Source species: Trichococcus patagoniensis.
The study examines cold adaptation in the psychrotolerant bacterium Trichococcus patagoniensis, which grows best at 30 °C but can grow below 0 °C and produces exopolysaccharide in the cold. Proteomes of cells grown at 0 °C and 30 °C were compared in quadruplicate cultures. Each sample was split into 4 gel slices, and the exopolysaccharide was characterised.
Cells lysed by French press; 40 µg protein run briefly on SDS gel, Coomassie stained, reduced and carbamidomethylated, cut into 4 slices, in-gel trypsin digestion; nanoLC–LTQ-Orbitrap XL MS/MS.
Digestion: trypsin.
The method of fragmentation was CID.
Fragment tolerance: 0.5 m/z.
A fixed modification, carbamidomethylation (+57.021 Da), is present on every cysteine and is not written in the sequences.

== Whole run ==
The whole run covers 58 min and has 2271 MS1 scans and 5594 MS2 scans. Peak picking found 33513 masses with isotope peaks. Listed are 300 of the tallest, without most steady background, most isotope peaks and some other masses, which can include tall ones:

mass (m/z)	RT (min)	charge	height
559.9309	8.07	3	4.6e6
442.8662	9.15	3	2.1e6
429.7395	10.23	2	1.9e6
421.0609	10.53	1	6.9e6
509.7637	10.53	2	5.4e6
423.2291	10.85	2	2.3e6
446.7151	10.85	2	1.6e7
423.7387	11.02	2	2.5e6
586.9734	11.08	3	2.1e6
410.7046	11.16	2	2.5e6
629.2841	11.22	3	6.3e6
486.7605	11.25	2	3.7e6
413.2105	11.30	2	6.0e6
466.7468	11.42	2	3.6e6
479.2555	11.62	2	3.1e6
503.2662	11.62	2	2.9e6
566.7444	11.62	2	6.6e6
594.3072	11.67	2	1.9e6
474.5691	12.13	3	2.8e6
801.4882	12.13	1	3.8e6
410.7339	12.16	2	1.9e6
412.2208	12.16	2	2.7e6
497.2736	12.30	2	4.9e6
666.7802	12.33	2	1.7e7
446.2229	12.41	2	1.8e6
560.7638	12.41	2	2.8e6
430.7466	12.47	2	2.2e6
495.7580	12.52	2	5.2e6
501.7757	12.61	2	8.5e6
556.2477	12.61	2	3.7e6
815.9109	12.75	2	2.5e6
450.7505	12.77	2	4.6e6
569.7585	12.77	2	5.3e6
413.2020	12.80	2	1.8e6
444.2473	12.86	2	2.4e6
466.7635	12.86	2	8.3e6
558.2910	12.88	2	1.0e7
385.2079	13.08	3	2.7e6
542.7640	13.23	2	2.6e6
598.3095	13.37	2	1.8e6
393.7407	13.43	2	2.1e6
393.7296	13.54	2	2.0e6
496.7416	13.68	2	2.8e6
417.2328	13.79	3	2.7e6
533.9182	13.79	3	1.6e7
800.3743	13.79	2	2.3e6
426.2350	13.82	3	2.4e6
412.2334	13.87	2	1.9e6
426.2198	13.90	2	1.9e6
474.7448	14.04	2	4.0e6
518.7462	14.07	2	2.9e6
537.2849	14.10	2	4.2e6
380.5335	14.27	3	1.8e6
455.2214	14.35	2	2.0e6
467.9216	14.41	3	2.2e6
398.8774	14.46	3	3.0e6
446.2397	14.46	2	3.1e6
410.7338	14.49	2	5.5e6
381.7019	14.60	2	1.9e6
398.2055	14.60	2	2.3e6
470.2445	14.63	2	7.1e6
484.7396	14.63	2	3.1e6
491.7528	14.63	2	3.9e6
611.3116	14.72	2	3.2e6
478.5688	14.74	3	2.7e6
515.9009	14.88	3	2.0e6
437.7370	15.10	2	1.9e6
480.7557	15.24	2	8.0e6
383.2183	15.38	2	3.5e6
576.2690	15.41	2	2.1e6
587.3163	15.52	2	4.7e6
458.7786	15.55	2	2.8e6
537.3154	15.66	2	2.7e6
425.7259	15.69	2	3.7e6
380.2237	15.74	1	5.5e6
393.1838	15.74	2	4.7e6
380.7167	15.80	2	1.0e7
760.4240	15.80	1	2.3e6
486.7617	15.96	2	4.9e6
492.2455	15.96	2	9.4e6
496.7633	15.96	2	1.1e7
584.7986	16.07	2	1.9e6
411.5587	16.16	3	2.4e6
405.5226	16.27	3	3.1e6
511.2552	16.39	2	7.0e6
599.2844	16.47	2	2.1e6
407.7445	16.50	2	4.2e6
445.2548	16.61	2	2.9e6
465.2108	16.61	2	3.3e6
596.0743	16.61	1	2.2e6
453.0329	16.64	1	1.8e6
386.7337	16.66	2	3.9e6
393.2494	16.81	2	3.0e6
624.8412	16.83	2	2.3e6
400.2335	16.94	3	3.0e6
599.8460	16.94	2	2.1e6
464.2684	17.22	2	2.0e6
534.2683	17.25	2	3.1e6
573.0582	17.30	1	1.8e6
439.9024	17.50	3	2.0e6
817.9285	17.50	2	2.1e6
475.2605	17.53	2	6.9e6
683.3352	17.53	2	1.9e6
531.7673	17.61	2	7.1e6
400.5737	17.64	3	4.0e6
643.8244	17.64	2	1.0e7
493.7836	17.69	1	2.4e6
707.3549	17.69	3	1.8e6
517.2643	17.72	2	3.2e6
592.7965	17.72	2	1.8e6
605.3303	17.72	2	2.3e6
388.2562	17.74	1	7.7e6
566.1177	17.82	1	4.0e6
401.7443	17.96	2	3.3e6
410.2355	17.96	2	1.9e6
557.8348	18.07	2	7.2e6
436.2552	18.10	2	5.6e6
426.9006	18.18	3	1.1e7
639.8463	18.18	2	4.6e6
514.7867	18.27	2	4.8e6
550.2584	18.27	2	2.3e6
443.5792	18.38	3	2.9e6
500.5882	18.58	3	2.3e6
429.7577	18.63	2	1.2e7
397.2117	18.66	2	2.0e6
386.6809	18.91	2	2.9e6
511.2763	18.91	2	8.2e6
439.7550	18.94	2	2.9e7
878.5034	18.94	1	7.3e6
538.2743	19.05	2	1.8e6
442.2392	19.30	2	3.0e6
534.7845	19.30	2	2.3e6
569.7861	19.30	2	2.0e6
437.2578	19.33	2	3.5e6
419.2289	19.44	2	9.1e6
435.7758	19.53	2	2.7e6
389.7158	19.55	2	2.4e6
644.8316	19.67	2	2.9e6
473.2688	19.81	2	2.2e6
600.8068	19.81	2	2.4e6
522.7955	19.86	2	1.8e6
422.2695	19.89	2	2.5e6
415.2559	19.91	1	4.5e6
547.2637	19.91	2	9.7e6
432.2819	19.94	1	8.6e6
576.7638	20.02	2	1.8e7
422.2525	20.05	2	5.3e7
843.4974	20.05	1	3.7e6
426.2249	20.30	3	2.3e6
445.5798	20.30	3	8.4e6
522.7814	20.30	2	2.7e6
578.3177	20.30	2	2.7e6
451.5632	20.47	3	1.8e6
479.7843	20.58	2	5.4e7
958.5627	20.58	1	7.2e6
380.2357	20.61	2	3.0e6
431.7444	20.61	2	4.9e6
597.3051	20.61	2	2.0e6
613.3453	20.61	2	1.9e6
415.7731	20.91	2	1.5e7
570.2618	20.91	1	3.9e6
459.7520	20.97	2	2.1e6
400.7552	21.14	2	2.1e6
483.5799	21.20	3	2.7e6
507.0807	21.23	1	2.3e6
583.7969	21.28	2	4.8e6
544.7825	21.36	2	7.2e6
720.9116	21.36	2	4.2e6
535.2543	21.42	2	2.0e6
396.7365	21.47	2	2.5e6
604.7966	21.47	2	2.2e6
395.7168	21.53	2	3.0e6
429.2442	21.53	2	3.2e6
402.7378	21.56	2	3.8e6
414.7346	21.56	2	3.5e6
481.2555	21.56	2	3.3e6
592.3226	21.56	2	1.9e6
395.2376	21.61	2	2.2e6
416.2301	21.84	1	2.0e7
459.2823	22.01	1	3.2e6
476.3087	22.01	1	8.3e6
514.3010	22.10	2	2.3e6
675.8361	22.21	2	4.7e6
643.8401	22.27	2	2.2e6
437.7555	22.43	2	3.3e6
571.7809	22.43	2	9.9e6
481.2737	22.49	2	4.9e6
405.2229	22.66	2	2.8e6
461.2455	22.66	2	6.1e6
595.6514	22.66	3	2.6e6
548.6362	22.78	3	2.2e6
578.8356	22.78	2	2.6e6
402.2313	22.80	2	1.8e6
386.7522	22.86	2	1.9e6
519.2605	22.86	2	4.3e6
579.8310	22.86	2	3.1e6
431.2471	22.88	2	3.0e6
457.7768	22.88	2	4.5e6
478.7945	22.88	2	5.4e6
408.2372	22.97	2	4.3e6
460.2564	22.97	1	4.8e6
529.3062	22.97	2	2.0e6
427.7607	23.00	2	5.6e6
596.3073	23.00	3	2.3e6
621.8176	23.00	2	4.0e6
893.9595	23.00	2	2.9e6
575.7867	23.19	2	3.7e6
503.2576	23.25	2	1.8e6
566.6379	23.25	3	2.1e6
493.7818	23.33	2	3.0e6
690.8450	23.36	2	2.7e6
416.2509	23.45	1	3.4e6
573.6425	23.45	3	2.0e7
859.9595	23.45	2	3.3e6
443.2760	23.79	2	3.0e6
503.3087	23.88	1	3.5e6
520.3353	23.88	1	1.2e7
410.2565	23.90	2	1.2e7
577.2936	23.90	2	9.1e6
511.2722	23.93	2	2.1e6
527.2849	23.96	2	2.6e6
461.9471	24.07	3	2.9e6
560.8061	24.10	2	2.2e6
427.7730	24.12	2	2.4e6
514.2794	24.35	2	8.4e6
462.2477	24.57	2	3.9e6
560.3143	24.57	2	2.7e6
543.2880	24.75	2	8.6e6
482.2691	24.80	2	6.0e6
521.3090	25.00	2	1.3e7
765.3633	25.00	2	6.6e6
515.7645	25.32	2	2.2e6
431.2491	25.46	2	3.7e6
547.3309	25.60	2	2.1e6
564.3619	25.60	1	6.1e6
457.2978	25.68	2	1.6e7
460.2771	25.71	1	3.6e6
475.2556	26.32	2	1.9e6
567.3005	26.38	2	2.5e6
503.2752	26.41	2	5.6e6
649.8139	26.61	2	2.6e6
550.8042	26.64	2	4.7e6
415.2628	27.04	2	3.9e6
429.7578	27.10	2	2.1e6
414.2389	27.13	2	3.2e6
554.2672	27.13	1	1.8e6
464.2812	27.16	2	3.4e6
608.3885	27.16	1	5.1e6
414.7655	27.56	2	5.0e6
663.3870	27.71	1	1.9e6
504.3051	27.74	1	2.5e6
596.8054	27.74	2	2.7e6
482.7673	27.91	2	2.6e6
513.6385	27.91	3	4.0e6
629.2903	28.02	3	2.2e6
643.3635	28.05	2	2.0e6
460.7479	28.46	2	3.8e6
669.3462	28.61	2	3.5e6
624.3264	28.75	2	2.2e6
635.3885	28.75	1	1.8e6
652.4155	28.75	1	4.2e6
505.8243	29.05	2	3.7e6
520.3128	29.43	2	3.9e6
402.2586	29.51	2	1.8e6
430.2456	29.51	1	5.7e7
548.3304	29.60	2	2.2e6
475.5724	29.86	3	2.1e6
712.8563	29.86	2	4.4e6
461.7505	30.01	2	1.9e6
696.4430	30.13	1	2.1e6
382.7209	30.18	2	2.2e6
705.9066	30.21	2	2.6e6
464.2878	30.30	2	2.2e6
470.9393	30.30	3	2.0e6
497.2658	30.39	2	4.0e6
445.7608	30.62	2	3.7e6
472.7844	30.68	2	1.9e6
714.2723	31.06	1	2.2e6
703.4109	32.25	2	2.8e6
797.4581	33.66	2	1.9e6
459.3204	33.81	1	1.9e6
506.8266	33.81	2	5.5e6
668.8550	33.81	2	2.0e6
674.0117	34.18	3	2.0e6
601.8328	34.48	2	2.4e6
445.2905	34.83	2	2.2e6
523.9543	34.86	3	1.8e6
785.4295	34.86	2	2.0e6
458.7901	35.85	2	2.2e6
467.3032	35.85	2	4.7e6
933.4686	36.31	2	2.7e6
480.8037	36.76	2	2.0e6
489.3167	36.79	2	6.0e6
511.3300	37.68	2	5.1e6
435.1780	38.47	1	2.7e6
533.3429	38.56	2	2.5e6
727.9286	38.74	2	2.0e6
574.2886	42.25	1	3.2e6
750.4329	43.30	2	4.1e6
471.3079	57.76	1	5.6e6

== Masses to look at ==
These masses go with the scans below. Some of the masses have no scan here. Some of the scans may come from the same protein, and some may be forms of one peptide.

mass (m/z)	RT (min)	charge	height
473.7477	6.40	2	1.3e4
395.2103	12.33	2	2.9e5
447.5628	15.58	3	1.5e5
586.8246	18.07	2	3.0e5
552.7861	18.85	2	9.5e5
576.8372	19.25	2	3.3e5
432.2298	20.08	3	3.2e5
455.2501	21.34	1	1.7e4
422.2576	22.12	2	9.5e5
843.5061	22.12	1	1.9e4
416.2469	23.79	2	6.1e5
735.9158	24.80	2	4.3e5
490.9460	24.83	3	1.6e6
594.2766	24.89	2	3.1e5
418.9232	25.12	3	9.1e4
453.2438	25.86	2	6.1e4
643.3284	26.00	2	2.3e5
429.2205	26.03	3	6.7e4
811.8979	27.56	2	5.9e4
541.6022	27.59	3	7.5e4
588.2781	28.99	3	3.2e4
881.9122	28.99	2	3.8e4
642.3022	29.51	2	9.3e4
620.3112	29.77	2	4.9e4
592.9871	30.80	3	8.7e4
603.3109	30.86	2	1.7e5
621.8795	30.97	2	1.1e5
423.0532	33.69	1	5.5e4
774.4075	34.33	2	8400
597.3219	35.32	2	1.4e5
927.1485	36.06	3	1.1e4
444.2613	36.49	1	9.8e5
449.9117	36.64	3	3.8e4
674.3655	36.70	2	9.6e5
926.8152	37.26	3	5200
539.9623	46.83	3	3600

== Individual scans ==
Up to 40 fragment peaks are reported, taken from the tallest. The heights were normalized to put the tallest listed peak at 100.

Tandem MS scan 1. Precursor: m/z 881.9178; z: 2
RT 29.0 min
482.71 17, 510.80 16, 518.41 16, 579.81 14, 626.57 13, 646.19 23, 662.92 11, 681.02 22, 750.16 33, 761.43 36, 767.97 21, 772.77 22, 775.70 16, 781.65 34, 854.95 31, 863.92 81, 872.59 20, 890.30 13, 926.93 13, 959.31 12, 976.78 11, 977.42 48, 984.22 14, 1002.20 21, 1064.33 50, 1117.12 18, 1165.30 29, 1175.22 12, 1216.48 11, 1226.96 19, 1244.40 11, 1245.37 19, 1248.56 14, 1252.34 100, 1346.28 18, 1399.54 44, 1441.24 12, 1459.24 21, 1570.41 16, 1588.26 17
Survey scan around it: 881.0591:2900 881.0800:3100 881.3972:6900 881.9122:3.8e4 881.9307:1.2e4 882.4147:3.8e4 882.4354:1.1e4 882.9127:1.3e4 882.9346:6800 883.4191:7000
Candidates, best first:
  LSYFSTSSEDQTLER 99%
Marked peaks: 646.19 [y5] | 761.43 [y6] | 890.30 [y7] | 977.42 [y8] | 1064.33 [y9] | 1165.30 [y10] | 1252.34 [y11] | 626.57 [y11(2+)] | 1399.54 [y12] | 781.65 [y13(2+)] | 1002.20 [b9] | 1117.12 [b10] | 1245.37 [b11] | 1346.28 [b12] | 1459.24 [b13] | 959.31 [y8-H2O] | 772.77 [y13-H2O(2+)] | 681.02 [b6-H2O] | 984.22 [b9-H2O] | 1570.41 [b14-H2O] | 872.59 [precursor-H2O(2+)]

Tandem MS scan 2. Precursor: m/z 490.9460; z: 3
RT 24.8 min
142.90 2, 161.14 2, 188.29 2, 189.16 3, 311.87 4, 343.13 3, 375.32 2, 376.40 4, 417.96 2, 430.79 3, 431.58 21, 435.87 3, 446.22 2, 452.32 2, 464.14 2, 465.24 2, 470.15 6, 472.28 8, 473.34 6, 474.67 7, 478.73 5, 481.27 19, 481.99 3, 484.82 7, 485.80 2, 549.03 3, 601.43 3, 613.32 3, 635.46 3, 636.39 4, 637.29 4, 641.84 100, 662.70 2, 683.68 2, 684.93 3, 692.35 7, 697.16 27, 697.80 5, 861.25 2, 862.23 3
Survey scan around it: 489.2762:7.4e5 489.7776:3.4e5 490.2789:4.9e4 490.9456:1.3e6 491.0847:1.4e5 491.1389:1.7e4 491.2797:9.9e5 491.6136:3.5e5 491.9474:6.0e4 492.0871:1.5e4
Candidates, best first:
  STGEIIGKDVNLPK 99%
Marked peaks: 435.87 [y8(2+)] | 613.32 [y11(2+)] | 641.84 [y12(2+)] | 692.35 [y13(2+)] | 189.16 [b2] | 601.43 [b6]

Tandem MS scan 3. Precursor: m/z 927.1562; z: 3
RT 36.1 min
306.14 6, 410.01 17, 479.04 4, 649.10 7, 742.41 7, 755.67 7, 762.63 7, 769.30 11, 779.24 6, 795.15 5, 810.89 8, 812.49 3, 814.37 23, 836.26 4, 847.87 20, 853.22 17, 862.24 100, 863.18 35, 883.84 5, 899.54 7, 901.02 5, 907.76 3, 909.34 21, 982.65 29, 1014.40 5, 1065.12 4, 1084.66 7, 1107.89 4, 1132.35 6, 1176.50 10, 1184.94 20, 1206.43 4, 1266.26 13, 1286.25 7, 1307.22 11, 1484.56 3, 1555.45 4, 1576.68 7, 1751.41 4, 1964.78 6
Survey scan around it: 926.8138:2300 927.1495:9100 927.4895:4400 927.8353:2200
Candidates, best first:
  AAPAVPAAGFNPAAM[Oxidation]AAQAAQAPVLQETK picked at isotope +1 60%
Marked peaks: 814.37 [y7] | 1084.66 [y10] | 1184.94 [y24(2+)] | 410.01 [b5] | 649.10 [b8] | 853.22 [b10] | 1206.43 [b14] | 812.49 [b18(2+)] | 847.87 [b19(2+)] | 1964.78 [b22] | 982.65 [b22(2+)] | 1266.26 [b27(2+)] | 479.04 [a6] | 1176.50 [y24-NH3(2+) or y24-H2O(2+)]

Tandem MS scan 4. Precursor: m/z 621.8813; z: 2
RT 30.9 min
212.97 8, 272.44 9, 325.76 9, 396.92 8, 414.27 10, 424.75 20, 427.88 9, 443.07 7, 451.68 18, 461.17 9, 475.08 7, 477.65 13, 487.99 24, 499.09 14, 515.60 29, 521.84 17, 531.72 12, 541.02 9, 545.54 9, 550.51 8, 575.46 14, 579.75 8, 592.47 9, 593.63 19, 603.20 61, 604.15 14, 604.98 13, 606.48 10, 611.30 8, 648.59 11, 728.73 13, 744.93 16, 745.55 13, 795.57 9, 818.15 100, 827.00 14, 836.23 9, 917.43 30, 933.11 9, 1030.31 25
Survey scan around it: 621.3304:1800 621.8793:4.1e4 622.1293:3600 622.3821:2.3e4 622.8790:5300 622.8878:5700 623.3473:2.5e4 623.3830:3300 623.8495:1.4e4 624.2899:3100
Candidates, best first: no confident match

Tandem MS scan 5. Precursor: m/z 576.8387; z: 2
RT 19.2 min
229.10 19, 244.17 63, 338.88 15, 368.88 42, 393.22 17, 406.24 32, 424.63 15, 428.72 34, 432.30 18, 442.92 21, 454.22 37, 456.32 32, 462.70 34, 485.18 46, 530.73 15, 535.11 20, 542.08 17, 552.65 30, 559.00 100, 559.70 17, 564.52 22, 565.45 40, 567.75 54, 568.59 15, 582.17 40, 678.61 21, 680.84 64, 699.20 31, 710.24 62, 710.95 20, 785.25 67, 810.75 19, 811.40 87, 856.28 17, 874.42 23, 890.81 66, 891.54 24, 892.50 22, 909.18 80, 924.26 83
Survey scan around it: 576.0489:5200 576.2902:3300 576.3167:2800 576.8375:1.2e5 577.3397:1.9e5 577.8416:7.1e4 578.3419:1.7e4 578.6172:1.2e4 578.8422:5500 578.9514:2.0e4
Candidates, best first:
  EVITQQPIPK 99%
Marked peaks: 244.17 [y2] | 454.22 [y4] | 582.17 [y5] | 710.24 [y6] | 811.40 [y7] | 406.24 [y7(2+)] | 924.26 [y8] | 462.70 [y8(2+)] | 229.10 [b2] | 442.92 [b4] | 699.20 [b6] | 909.18 [b8] | 567.75 [precursor-H2O(2+)]

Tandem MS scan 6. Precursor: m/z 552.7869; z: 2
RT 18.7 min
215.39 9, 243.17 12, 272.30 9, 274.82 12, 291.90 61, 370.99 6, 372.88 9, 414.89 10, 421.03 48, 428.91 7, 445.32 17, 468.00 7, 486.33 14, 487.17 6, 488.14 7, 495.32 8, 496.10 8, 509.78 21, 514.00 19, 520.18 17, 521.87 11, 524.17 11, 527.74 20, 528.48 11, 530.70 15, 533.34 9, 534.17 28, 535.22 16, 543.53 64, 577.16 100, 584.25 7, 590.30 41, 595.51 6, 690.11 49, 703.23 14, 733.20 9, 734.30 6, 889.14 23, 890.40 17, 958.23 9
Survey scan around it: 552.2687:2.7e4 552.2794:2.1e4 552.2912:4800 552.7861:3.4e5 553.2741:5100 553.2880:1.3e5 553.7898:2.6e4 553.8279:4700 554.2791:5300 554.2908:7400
Candidates, best first:
  VDTVLGPEM[Oxidation]K 95%
Marked peaks: 520.18 [y4] | 577.16 [y5] | 690.11 [y6] | 890.40 [y8] | 528.48 [b5] | 958.23 [b9] | 543.53 [precursor-H2O(2+)]

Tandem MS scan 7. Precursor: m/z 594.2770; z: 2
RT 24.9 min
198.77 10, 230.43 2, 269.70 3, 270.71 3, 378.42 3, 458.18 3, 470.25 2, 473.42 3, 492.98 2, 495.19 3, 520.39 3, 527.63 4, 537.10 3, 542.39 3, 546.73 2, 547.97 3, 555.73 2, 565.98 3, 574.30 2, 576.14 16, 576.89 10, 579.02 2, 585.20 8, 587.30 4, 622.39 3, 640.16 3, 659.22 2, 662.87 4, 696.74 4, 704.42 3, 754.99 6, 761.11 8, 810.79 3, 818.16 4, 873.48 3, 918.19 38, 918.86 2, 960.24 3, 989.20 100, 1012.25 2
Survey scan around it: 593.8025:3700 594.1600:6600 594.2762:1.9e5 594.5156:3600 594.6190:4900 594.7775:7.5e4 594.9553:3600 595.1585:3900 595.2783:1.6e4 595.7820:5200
Candidates, best first:
  VVAYDFDCAK 90%
Marked peaks: 492.98 [y4] | 640.16 [y5] | 754.99 [y6] | 918.19 [y7] | 989.20 [y8] | 495.19 [y8(2+)] | 198.77 [b2] | 547.97 [b5] | 585.20 [precursor-H2O(2+)]

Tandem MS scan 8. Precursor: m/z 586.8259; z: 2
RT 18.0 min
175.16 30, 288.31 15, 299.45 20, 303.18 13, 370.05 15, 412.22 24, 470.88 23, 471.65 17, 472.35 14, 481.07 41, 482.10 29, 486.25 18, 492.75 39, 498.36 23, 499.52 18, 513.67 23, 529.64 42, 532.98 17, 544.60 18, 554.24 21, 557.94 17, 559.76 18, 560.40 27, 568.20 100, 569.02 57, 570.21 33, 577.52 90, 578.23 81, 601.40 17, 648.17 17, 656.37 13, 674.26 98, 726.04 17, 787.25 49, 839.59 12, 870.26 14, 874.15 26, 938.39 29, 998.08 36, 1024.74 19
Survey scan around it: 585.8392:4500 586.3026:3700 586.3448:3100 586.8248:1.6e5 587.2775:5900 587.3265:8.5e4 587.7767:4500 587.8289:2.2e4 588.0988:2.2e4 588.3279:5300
Candidates, best first:
  LGQSINGSLQR 85%
Marked peaks: 175.16 [y1] | 303.18 [y2] | 560.40 [y5] | 674.26 [y6] | 787.25 [y7] | 870.26 [b9] | 486.25 [y4-NH3] | 656.37 [y6-H2O] | 577.52 [precursor-H2O(2+)]

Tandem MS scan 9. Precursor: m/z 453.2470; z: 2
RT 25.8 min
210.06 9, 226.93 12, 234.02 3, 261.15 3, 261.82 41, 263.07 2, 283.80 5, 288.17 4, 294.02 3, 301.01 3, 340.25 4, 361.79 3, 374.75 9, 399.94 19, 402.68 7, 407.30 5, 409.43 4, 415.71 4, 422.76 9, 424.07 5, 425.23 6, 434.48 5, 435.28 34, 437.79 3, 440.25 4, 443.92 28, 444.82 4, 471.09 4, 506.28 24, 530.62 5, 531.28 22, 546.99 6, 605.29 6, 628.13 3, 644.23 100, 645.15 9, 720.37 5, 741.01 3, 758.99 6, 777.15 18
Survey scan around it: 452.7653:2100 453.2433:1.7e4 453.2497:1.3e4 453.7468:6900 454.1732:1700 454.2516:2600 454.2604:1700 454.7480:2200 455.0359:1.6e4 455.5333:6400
Candidates, best first: no confident match

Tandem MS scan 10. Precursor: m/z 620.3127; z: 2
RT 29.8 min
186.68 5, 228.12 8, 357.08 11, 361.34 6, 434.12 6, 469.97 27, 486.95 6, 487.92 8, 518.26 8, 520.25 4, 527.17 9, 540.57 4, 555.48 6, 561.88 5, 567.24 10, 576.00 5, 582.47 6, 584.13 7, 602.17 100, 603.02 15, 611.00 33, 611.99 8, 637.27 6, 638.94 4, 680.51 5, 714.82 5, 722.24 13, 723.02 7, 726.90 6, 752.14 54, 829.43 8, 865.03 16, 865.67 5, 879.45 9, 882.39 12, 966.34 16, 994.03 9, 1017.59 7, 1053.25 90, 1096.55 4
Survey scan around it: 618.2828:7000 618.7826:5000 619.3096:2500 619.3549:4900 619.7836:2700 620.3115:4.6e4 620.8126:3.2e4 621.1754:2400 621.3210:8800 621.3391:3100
Candidates, best first:
  SVSTIDFEDVK 99%
Marked peaks: 637.27 [y5] | 752.14 [y6] | 865.03 [y7] | 966.34 [y8] | 1053.25 [y9] | 527.17 [y9(2+)] | 487.92 [b5] | 879.45 [b8] | 994.03 [b9] | 357.08 [b4-H2O] | 469.97 [b5-H2O] | 722.24 [a7] | 611.00 [precursor-H2O(2+)]

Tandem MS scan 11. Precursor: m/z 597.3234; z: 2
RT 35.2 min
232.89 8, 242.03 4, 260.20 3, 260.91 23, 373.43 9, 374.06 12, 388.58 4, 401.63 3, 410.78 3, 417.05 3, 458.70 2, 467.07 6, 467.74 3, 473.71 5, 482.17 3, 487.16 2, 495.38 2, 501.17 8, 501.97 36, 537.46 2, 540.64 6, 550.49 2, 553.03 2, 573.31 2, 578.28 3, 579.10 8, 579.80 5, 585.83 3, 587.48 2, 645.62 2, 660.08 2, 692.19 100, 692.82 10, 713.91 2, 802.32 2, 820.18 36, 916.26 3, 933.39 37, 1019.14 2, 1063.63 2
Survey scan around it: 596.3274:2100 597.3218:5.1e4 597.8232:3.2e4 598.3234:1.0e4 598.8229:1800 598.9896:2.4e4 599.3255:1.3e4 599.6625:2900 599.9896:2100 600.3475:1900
Candidates, best first:
  IFLQPDSFAR 95%
Marked peaks: 692.19 [y6] | 820.18 [y7] | 410.78 [y7(2+)] | 933.39 [y8] | 467.07 [y8(2+)] | 540.64 [y9(2+)] | 260.91 [b2] | 374.06 [b3] | 501.97 [b4] | 916.26 [y8-NH3] | 232.89 [a2]

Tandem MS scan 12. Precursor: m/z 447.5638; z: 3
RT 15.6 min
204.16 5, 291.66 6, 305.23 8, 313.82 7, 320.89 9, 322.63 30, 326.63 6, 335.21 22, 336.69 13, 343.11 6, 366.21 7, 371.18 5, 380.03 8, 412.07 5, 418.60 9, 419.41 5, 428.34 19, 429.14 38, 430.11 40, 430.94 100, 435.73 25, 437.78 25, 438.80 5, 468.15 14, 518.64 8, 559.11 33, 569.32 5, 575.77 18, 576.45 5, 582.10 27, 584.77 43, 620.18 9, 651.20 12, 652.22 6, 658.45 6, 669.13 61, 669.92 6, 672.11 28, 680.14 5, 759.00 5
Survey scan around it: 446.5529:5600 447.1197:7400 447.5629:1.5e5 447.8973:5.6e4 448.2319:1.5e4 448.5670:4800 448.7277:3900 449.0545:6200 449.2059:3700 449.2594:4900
Candidates, best first: none found

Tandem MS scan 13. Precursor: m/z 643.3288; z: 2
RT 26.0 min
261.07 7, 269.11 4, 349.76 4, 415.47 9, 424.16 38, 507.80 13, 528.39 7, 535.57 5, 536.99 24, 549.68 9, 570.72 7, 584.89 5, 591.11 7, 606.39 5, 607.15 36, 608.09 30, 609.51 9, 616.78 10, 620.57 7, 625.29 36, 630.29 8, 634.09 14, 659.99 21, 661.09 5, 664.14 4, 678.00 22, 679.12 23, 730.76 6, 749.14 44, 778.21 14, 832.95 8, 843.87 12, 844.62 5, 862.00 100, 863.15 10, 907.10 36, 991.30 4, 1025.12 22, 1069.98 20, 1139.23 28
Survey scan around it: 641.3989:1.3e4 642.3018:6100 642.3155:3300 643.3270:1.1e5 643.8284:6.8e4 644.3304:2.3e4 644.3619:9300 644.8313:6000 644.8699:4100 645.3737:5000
Candidates, best first:
  GSAYEVAAIYNK 99%
Marked peaks: 261.07 [y2] | 424.16 [y3] | 536.99 [y4] | 679.12 [y6] | 778.21 [y7] | 907.10 [y8] | 535.57 [y9(2+)] | 507.80 [b5] | 607.15 [b6] | 678.00 [b7] | 749.14 [b8] | 862.00 [b9] | 1025.12 [b10] | 1139.23 [b11] | 591.11 [y5-NH3] | 659.99 [b7-H2O] | 634.09 [precursor-H2O(2+)] | 863.15 [b9 isotope]

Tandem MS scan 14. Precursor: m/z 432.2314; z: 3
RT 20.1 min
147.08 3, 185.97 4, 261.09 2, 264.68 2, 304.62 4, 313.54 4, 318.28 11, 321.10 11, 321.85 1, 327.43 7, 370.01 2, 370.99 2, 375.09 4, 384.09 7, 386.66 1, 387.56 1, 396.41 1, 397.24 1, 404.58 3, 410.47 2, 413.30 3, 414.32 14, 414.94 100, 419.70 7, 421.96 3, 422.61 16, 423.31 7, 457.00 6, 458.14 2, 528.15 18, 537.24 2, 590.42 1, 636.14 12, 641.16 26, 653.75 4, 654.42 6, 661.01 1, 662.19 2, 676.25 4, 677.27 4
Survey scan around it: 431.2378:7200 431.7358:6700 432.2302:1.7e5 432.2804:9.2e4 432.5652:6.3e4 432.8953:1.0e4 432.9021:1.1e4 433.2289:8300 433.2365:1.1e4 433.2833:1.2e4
Candidates, best first: no confident match

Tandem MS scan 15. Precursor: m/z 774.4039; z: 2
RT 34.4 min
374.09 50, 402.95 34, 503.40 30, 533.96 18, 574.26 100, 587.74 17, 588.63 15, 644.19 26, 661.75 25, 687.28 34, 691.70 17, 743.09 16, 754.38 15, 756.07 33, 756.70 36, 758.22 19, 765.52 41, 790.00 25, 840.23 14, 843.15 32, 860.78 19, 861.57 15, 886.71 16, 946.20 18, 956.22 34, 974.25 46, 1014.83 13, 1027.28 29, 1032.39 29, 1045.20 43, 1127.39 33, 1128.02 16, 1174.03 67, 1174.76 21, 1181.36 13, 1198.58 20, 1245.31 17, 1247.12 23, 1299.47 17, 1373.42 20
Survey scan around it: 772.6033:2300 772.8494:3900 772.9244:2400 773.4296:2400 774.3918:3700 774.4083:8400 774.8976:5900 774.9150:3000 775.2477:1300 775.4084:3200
Candidates, best first:
  M[Oxidation]TTALQQAIAEAQR 99%
Marked peaks: 374.09 [y3] | 503.40 [y4] | 574.26 [y5] | 687.28 [y6] | 758.22 [y7] | 1127.39 [y10] | 1198.58 [y11] | 1299.47 [y12] | 533.96 [b5] | 790.00 [b7] | 974.25 [b9] | 1045.20 [b10] | 1245.31 [b12] | 1373.42 [b13] | 402.95 [b4-H2O] | 644.19 [b6-H2O] | 1027.28 [b10-H2O] | 765.52 [precursor-H2O(2+)]

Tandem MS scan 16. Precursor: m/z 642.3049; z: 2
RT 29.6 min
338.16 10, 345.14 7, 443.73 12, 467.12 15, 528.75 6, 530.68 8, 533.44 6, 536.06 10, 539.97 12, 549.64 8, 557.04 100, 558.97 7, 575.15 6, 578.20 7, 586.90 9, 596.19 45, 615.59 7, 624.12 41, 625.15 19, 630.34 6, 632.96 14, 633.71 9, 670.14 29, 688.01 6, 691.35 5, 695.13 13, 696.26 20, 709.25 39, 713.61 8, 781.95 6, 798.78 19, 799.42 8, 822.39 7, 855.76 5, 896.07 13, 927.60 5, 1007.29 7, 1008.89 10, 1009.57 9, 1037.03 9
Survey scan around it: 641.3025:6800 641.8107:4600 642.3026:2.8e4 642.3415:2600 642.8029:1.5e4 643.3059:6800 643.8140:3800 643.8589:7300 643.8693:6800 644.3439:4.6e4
Candidates, best first:
  EM[Oxidation]ANLLEEYR 99%
Marked peaks: 338.16 [y2] | 467.12 [y3] | 596.19 [y4] | 709.25 [y5] | 822.39 [y6] | 1007.29 [y8] | 575.15 [b5] | 578.20 [y4-H2O] | 691.35 [y5-H2O] | 557.04 [b5-H2O] | 670.14 [b6-H2O] | 799.42 [b7-H2O]

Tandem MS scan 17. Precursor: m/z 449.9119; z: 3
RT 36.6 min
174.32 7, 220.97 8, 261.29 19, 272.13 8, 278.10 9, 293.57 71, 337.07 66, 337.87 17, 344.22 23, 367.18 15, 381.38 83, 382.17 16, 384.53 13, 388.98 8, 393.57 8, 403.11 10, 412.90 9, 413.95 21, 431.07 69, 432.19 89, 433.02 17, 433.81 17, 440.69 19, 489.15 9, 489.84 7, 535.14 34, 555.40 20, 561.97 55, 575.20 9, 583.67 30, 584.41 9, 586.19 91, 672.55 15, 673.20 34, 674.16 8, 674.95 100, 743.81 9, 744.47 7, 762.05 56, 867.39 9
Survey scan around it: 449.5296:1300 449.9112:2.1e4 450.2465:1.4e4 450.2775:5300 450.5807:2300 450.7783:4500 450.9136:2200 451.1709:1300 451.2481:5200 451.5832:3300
Candidates, best first:
  YGLEVLSPIDNK 99%
Marked peaks: 489.15 [y4] | 586.19 [y5] | 293.57 [y5(2+)] | 673.20 [y6] | 337.07 [y6(2+)] | 393.57 [y7(2+)] | 220.97 [b2] | 561.97 [b5] | 674.95 [b6] | 762.05 [b7] | 381.38 [b7(2+)] | 384.53 [y7-H2O(2+)] | 583.67 [y11-H2O(2+)] | 535.14 [b10-H2O(2+)] | 674.16 [y6 isotope]

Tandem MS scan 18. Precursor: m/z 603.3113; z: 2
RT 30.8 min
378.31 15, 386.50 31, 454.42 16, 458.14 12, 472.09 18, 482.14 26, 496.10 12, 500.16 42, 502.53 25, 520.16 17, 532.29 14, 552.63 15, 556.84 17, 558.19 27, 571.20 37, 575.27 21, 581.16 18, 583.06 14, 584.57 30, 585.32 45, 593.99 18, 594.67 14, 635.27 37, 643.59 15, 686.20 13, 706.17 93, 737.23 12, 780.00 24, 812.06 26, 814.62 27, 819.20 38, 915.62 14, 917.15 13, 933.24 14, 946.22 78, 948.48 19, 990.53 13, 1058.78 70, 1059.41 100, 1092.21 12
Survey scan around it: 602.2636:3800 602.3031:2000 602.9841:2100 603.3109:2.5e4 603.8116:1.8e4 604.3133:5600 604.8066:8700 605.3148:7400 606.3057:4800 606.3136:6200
Candidates, best first:
  AADEIADM[Oxidation]LIK 99%
Marked peaks: 520.16 [y4] | 635.27 [y5] | 706.17 [y6] | 819.20 [y7] | 948.48 [y8] | 532.29 [y9(2+)] | 500.16 [b5] | 571.20 [b6] | 686.20 [b7] | 946.22 [b9] | 1059.41 [b10] | 482.14 [b5-H2O]

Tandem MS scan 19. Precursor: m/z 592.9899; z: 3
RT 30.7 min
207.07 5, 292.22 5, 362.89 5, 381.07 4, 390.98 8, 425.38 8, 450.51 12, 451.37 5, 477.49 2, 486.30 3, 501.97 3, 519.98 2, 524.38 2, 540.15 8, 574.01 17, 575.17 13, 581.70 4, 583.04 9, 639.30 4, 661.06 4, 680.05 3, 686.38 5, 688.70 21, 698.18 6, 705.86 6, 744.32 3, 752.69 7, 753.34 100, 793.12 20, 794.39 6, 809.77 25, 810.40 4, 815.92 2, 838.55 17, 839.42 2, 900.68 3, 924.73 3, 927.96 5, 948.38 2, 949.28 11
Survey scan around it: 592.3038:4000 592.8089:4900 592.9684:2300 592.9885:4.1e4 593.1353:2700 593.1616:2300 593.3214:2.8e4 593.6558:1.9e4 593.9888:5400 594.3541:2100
Candidates, best first:
  TGIEVDDVVYPGKGLSK 99%
Marked peaks: 686.38 [y7] | 425.38 [y8(2+)] | 524.38 [y10(2+)] | 639.30 [y12(2+)] | 688.70 [y13(2+)] | 753.34 [y14(2+)] | 809.77 [y15(2+)] | 838.55 [y16(2+)] | 815.92 [b16(2+)]

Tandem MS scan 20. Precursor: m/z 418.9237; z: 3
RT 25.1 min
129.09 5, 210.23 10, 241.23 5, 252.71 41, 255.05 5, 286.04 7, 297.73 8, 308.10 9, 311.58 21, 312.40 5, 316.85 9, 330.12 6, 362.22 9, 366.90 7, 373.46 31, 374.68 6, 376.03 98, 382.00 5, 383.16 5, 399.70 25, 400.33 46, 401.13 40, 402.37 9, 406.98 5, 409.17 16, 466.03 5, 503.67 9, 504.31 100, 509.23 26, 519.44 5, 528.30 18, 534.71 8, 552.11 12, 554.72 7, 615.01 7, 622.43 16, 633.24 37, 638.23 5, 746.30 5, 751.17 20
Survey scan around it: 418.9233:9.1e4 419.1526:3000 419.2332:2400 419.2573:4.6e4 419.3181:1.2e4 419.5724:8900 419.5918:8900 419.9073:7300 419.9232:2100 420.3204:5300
Candidates, best first:
  [Gln->pyro-Glu]-QIINGIPYLLK 60%
Marked peaks: 373.46 [y3] | 633.24 [y5] | 746.30 [y6] | 509.23 [b5] | 622.43 [b6] | 311.58 [b6(2+)] | 129.09 [y1-H2O]

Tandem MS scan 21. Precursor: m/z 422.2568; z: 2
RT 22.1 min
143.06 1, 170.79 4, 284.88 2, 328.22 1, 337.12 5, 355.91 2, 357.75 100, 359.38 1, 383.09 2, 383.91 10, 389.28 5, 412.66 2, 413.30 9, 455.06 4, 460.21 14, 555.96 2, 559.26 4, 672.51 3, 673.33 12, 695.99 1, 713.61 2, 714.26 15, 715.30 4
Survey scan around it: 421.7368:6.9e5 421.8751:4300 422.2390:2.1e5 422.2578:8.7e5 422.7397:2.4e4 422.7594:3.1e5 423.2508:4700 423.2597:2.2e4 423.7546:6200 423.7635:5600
Candidates, best first:
  GINVATIR 99%
Marked peaks: 389.28 [y3] | 460.21 [y4] | 559.26 [y5] | 673.33 [y6] | 337.12 [y6(2+)] | 170.79 [b2] | 383.91 [b4] | 455.06 [b5] | 355.91 [a4] | 413.30 [precursor-H2O(2+)]

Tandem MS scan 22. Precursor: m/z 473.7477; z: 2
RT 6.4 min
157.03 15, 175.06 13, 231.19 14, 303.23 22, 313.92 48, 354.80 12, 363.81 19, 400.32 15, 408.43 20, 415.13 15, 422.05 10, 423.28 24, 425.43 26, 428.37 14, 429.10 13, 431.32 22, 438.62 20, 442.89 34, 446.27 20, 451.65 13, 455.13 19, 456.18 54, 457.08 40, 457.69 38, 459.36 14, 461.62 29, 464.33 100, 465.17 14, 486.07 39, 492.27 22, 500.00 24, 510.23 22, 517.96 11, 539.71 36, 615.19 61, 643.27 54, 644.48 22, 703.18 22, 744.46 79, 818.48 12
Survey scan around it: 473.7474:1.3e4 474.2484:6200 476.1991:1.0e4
Candidates, best first:
  TTEEGGKPK 95%
Marked peaks: 429.10 [y4] | 486.07 [y5] | 615.19 [y6] | 744.46 [y7] | 423.28 [y8(2+)] | 517.96 [b5] | 703.18 [b7] | 313.92 [b3-H2O] | 500.00 [b5-H2O] | 175.06 [a2] | 464.33 [precursor-H2O(2+)]

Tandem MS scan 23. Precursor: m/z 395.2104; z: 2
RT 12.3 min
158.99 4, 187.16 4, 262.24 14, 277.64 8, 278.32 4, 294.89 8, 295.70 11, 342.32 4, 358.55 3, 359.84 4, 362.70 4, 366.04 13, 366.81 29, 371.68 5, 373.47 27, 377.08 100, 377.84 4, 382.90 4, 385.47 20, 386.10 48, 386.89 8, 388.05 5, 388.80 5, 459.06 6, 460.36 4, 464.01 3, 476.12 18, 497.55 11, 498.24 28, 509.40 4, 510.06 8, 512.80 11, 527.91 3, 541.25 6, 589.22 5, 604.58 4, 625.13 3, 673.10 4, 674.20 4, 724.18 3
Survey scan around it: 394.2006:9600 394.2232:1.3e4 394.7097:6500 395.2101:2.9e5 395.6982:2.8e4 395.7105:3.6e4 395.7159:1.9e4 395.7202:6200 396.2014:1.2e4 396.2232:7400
Candidates, best first:
  EALVDSR 65%
Marked peaks: 262.24 [y2] | 377.08 [y3] | 476.12 [y4] | 589.22 [y5] | 459.06 [y4-NH3] | 510.06 [b5-H2O] | 386.10 [precursor-H2O(2+)]

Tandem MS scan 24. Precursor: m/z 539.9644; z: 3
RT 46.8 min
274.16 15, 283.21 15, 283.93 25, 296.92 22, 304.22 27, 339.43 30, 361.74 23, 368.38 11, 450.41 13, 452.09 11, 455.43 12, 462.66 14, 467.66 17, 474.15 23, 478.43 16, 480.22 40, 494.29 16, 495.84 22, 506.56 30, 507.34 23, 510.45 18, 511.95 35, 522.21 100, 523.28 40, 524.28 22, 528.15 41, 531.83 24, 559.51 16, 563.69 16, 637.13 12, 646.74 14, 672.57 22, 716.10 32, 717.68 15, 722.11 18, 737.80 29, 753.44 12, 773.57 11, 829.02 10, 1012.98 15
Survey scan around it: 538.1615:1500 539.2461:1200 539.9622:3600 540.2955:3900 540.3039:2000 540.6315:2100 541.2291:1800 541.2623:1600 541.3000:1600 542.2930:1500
Candidates, best first:
  VSALEDTITTIEAVR 90%
Marked peaks: 274.16 [y2] | 474.15 [y4] | 452.09 [y8(2+)] | 716.10 [y13(2+) or b7]

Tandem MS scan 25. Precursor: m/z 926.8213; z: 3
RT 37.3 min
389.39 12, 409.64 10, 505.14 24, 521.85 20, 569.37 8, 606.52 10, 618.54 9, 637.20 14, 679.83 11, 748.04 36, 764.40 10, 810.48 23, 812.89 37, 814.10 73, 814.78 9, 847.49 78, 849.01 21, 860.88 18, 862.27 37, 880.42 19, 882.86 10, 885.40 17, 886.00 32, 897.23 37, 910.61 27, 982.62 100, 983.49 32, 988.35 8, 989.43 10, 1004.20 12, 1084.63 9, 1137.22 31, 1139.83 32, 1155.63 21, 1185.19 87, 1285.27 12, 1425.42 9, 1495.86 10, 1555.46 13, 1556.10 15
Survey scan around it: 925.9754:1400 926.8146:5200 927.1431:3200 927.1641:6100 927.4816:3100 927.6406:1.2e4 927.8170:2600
Candidates, best first:
  AAPAVPAAGFNPAAM[Oxidation]AAQAAQAPVLQETK 90%
Marked peaks: 505.14 [y4] | 885.40 [y8] | 1084.63 [y10] | 1155.63 [y11] | 1185.19 [y24(2+)] | 1495.86 [b17] | 748.04 [b17(2+)] | 812.89 [b18(2+)] | 847.49 [b19(2+)] | 982.62 [b22(2+)] | 849.01 [y17-H2O(2+)]

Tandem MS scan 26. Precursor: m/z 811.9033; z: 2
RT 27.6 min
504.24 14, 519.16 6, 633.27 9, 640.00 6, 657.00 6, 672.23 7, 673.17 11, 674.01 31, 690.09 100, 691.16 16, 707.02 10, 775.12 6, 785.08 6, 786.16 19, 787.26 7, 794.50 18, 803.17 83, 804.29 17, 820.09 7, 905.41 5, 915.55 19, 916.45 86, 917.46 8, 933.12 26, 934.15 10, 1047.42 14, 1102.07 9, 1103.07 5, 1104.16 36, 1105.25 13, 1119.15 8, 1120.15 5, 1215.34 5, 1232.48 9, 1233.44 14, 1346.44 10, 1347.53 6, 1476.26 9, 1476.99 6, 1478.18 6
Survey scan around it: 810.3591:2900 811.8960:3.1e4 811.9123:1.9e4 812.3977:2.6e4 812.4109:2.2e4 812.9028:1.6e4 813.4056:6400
Candidates, best first:
  LYNQGMILGENNEK 99%
Marked peaks: 504.24 [y4] | 633.27 [y5] | 690.09 [y6] | 803.17 [y7] | 916.45 [y8] | 1047.42 [y9] | 1104.16 [y10] | 1232.48 [y11] | 1346.44 [y12] | 674.01 [y12(2+)] | 519.16 [b4] | 707.02 [b6] | 820.09 [b7] | 933.12 [b8] | 1119.15 [b10] | 1233.44 [b11] | 1476.26 [b13] | 672.23 [y6-H2O] | 673.17 [y6-NH3] | 785.08 [y7-H2O] | 786.16 [y7-NH3] | 905.41 [a8] | 691.16 [y6 isotope] | 787.26 [y7-NH3 isotope] | 804.29 [y7 isotope] | 917.46 [y8 isotope] | 934.15 [b8 isotope] | 1105.25 [y10 isotope] | 1120.15 [b10 isotope]

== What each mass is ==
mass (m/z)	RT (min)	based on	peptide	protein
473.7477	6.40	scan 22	TTEEGGKPK	leuS
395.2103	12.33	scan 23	EALVDSR (uncertain)	Penicillin-binding protein 1A (A0A2T5ILL5), if the peptide is right
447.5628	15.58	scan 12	unknown	-
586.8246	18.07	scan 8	LGQSINGSLQR	Penicillin-binding protein (A0A2T5IKJ1)
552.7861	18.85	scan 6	VDTVLGPEM[Oxidation]K	carbamoyl-phosphate synthase (glutamine-hydrolyzing) (A0A2T5I7R2)
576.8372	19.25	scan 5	EVITQQPIPK	pheT
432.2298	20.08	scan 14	unknown	-
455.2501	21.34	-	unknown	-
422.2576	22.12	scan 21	GINVATIR	pheT
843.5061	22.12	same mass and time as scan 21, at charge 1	GINVATIR	pheT
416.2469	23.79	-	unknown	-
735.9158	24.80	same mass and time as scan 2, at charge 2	STGEIIGKDVNLPK	carbamoyl-phosphate synthase (glutamine-hydrolyzing) (A0A2T5I7R2)
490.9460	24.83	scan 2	STGEIIGKDVNLPK	carbamoyl-phosphate synthase (glutamine-hydrolyzing) (A0A2T5I7R2)
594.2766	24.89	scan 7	VVAYDFDCAK	BREX system P-loop protein BrxC (A0A2T5IHR1)
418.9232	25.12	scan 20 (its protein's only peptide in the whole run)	[Gln->pyro-Glu]-QIINGIPYLLK (uncertain)	AraC family transcriptional regulator (A0A2T5IGK8), if the peptide is right (rests on one peptide)
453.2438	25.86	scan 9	unknown	-
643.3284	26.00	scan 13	GSAYEVAAIYNK	pheT
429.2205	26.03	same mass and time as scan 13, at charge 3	GSAYEVAAIYNK	pheT
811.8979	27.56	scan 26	LYNQGMILGENNEK	leuS
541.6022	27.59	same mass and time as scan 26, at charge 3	LYNQGMILGENNEK	leuS
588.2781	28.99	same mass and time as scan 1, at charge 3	LSYFSTSSEDQTLER	Penicillin-binding protein 1A (A0A2T5ILL5)
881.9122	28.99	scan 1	LSYFSTSSEDQTLER	Penicillin-binding protein 1A (A0A2T5ILL5)
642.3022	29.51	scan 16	EM[Oxidation]ANLLEEYR	BREX system P-loop protein BrxC (A0A2T5IHR1)
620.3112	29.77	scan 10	SVSTIDFEDVK	Formate acetyltransferase (A0A2T5IM95)
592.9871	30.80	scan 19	TGIEVDDVVYPGKGLSK	pheT
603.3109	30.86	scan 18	AADEIADM[Oxidation]LIK	Formate acetyltransferase (A0A2T5IM95)
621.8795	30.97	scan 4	unknown	-
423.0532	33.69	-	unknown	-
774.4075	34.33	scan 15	M[Oxidation]TTALQQAIAEAQR	clpB
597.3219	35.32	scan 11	IFLQPDSFAR	clpB
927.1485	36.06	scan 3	AAPAVPAAGFNPAAM[Oxidation]AAQAAQAPVLQETK picked at isotope +1 (uncertain)	CoA-disulfide reductase (A0A2T5IQ00), if the peptide is right
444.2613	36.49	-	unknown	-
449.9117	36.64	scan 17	YGLEVLSPIDNK	ileS
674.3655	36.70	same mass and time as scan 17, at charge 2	YGLEVLSPIDNK	ileS
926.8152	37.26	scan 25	AAPAVPAAGFNPAAM[Oxidation]AAQAAQAPVLQETK	CoA-disulfide reductase (A0A2T5IQ00)
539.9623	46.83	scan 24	VSALEDTITTIEAVR	BREX system P-loop protein BrxC (A0A2T5IHR1)

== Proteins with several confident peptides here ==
- Scans 2 and 6: 2 peptides of carbamoyl-phosphate synthase (glutamine-hydrolyzing) (C8U37_1349, A0A2T5I7R2). These scans cover residues 114-137 of its 278 residues.
- Scans 5, 13, 19 and 21: 4 peptides of Phenylalanine--tRNA ligase beta subunit (pheT, A0A2T5IKM8). These scans cover residues 29-45, 181-192, 372-379 and 703-712 of its 804 residues.
- Scans 7, 16 and 24: 3 peptides of BREX system P-loop protein BrxC (C8U37_11465, A0A2T5IHR1). These scans cover residues 594-603, 910-919 and 1055-1069 of its 1206 residues.
- Scans 10 and 18: 2 peptides of Formate acetyltransferase (C8U37_10680, A0A2T5IM95). These scans cover residues 565-575 and 651-661 of its 756 residues.
- Scans 11 and 15: 2 peptides of Chaperone protein ClpB (clpB, A0A2T5IAE4). These scans cover residues 6-19 and 37-46 of its 873 residues.
- Scans 22 and 26: 2 peptides of Leucine--tRNA ligase (leuS, A0A2T5IKM5). These scans cover residues 24-32 and 563-576 of its 804 residues.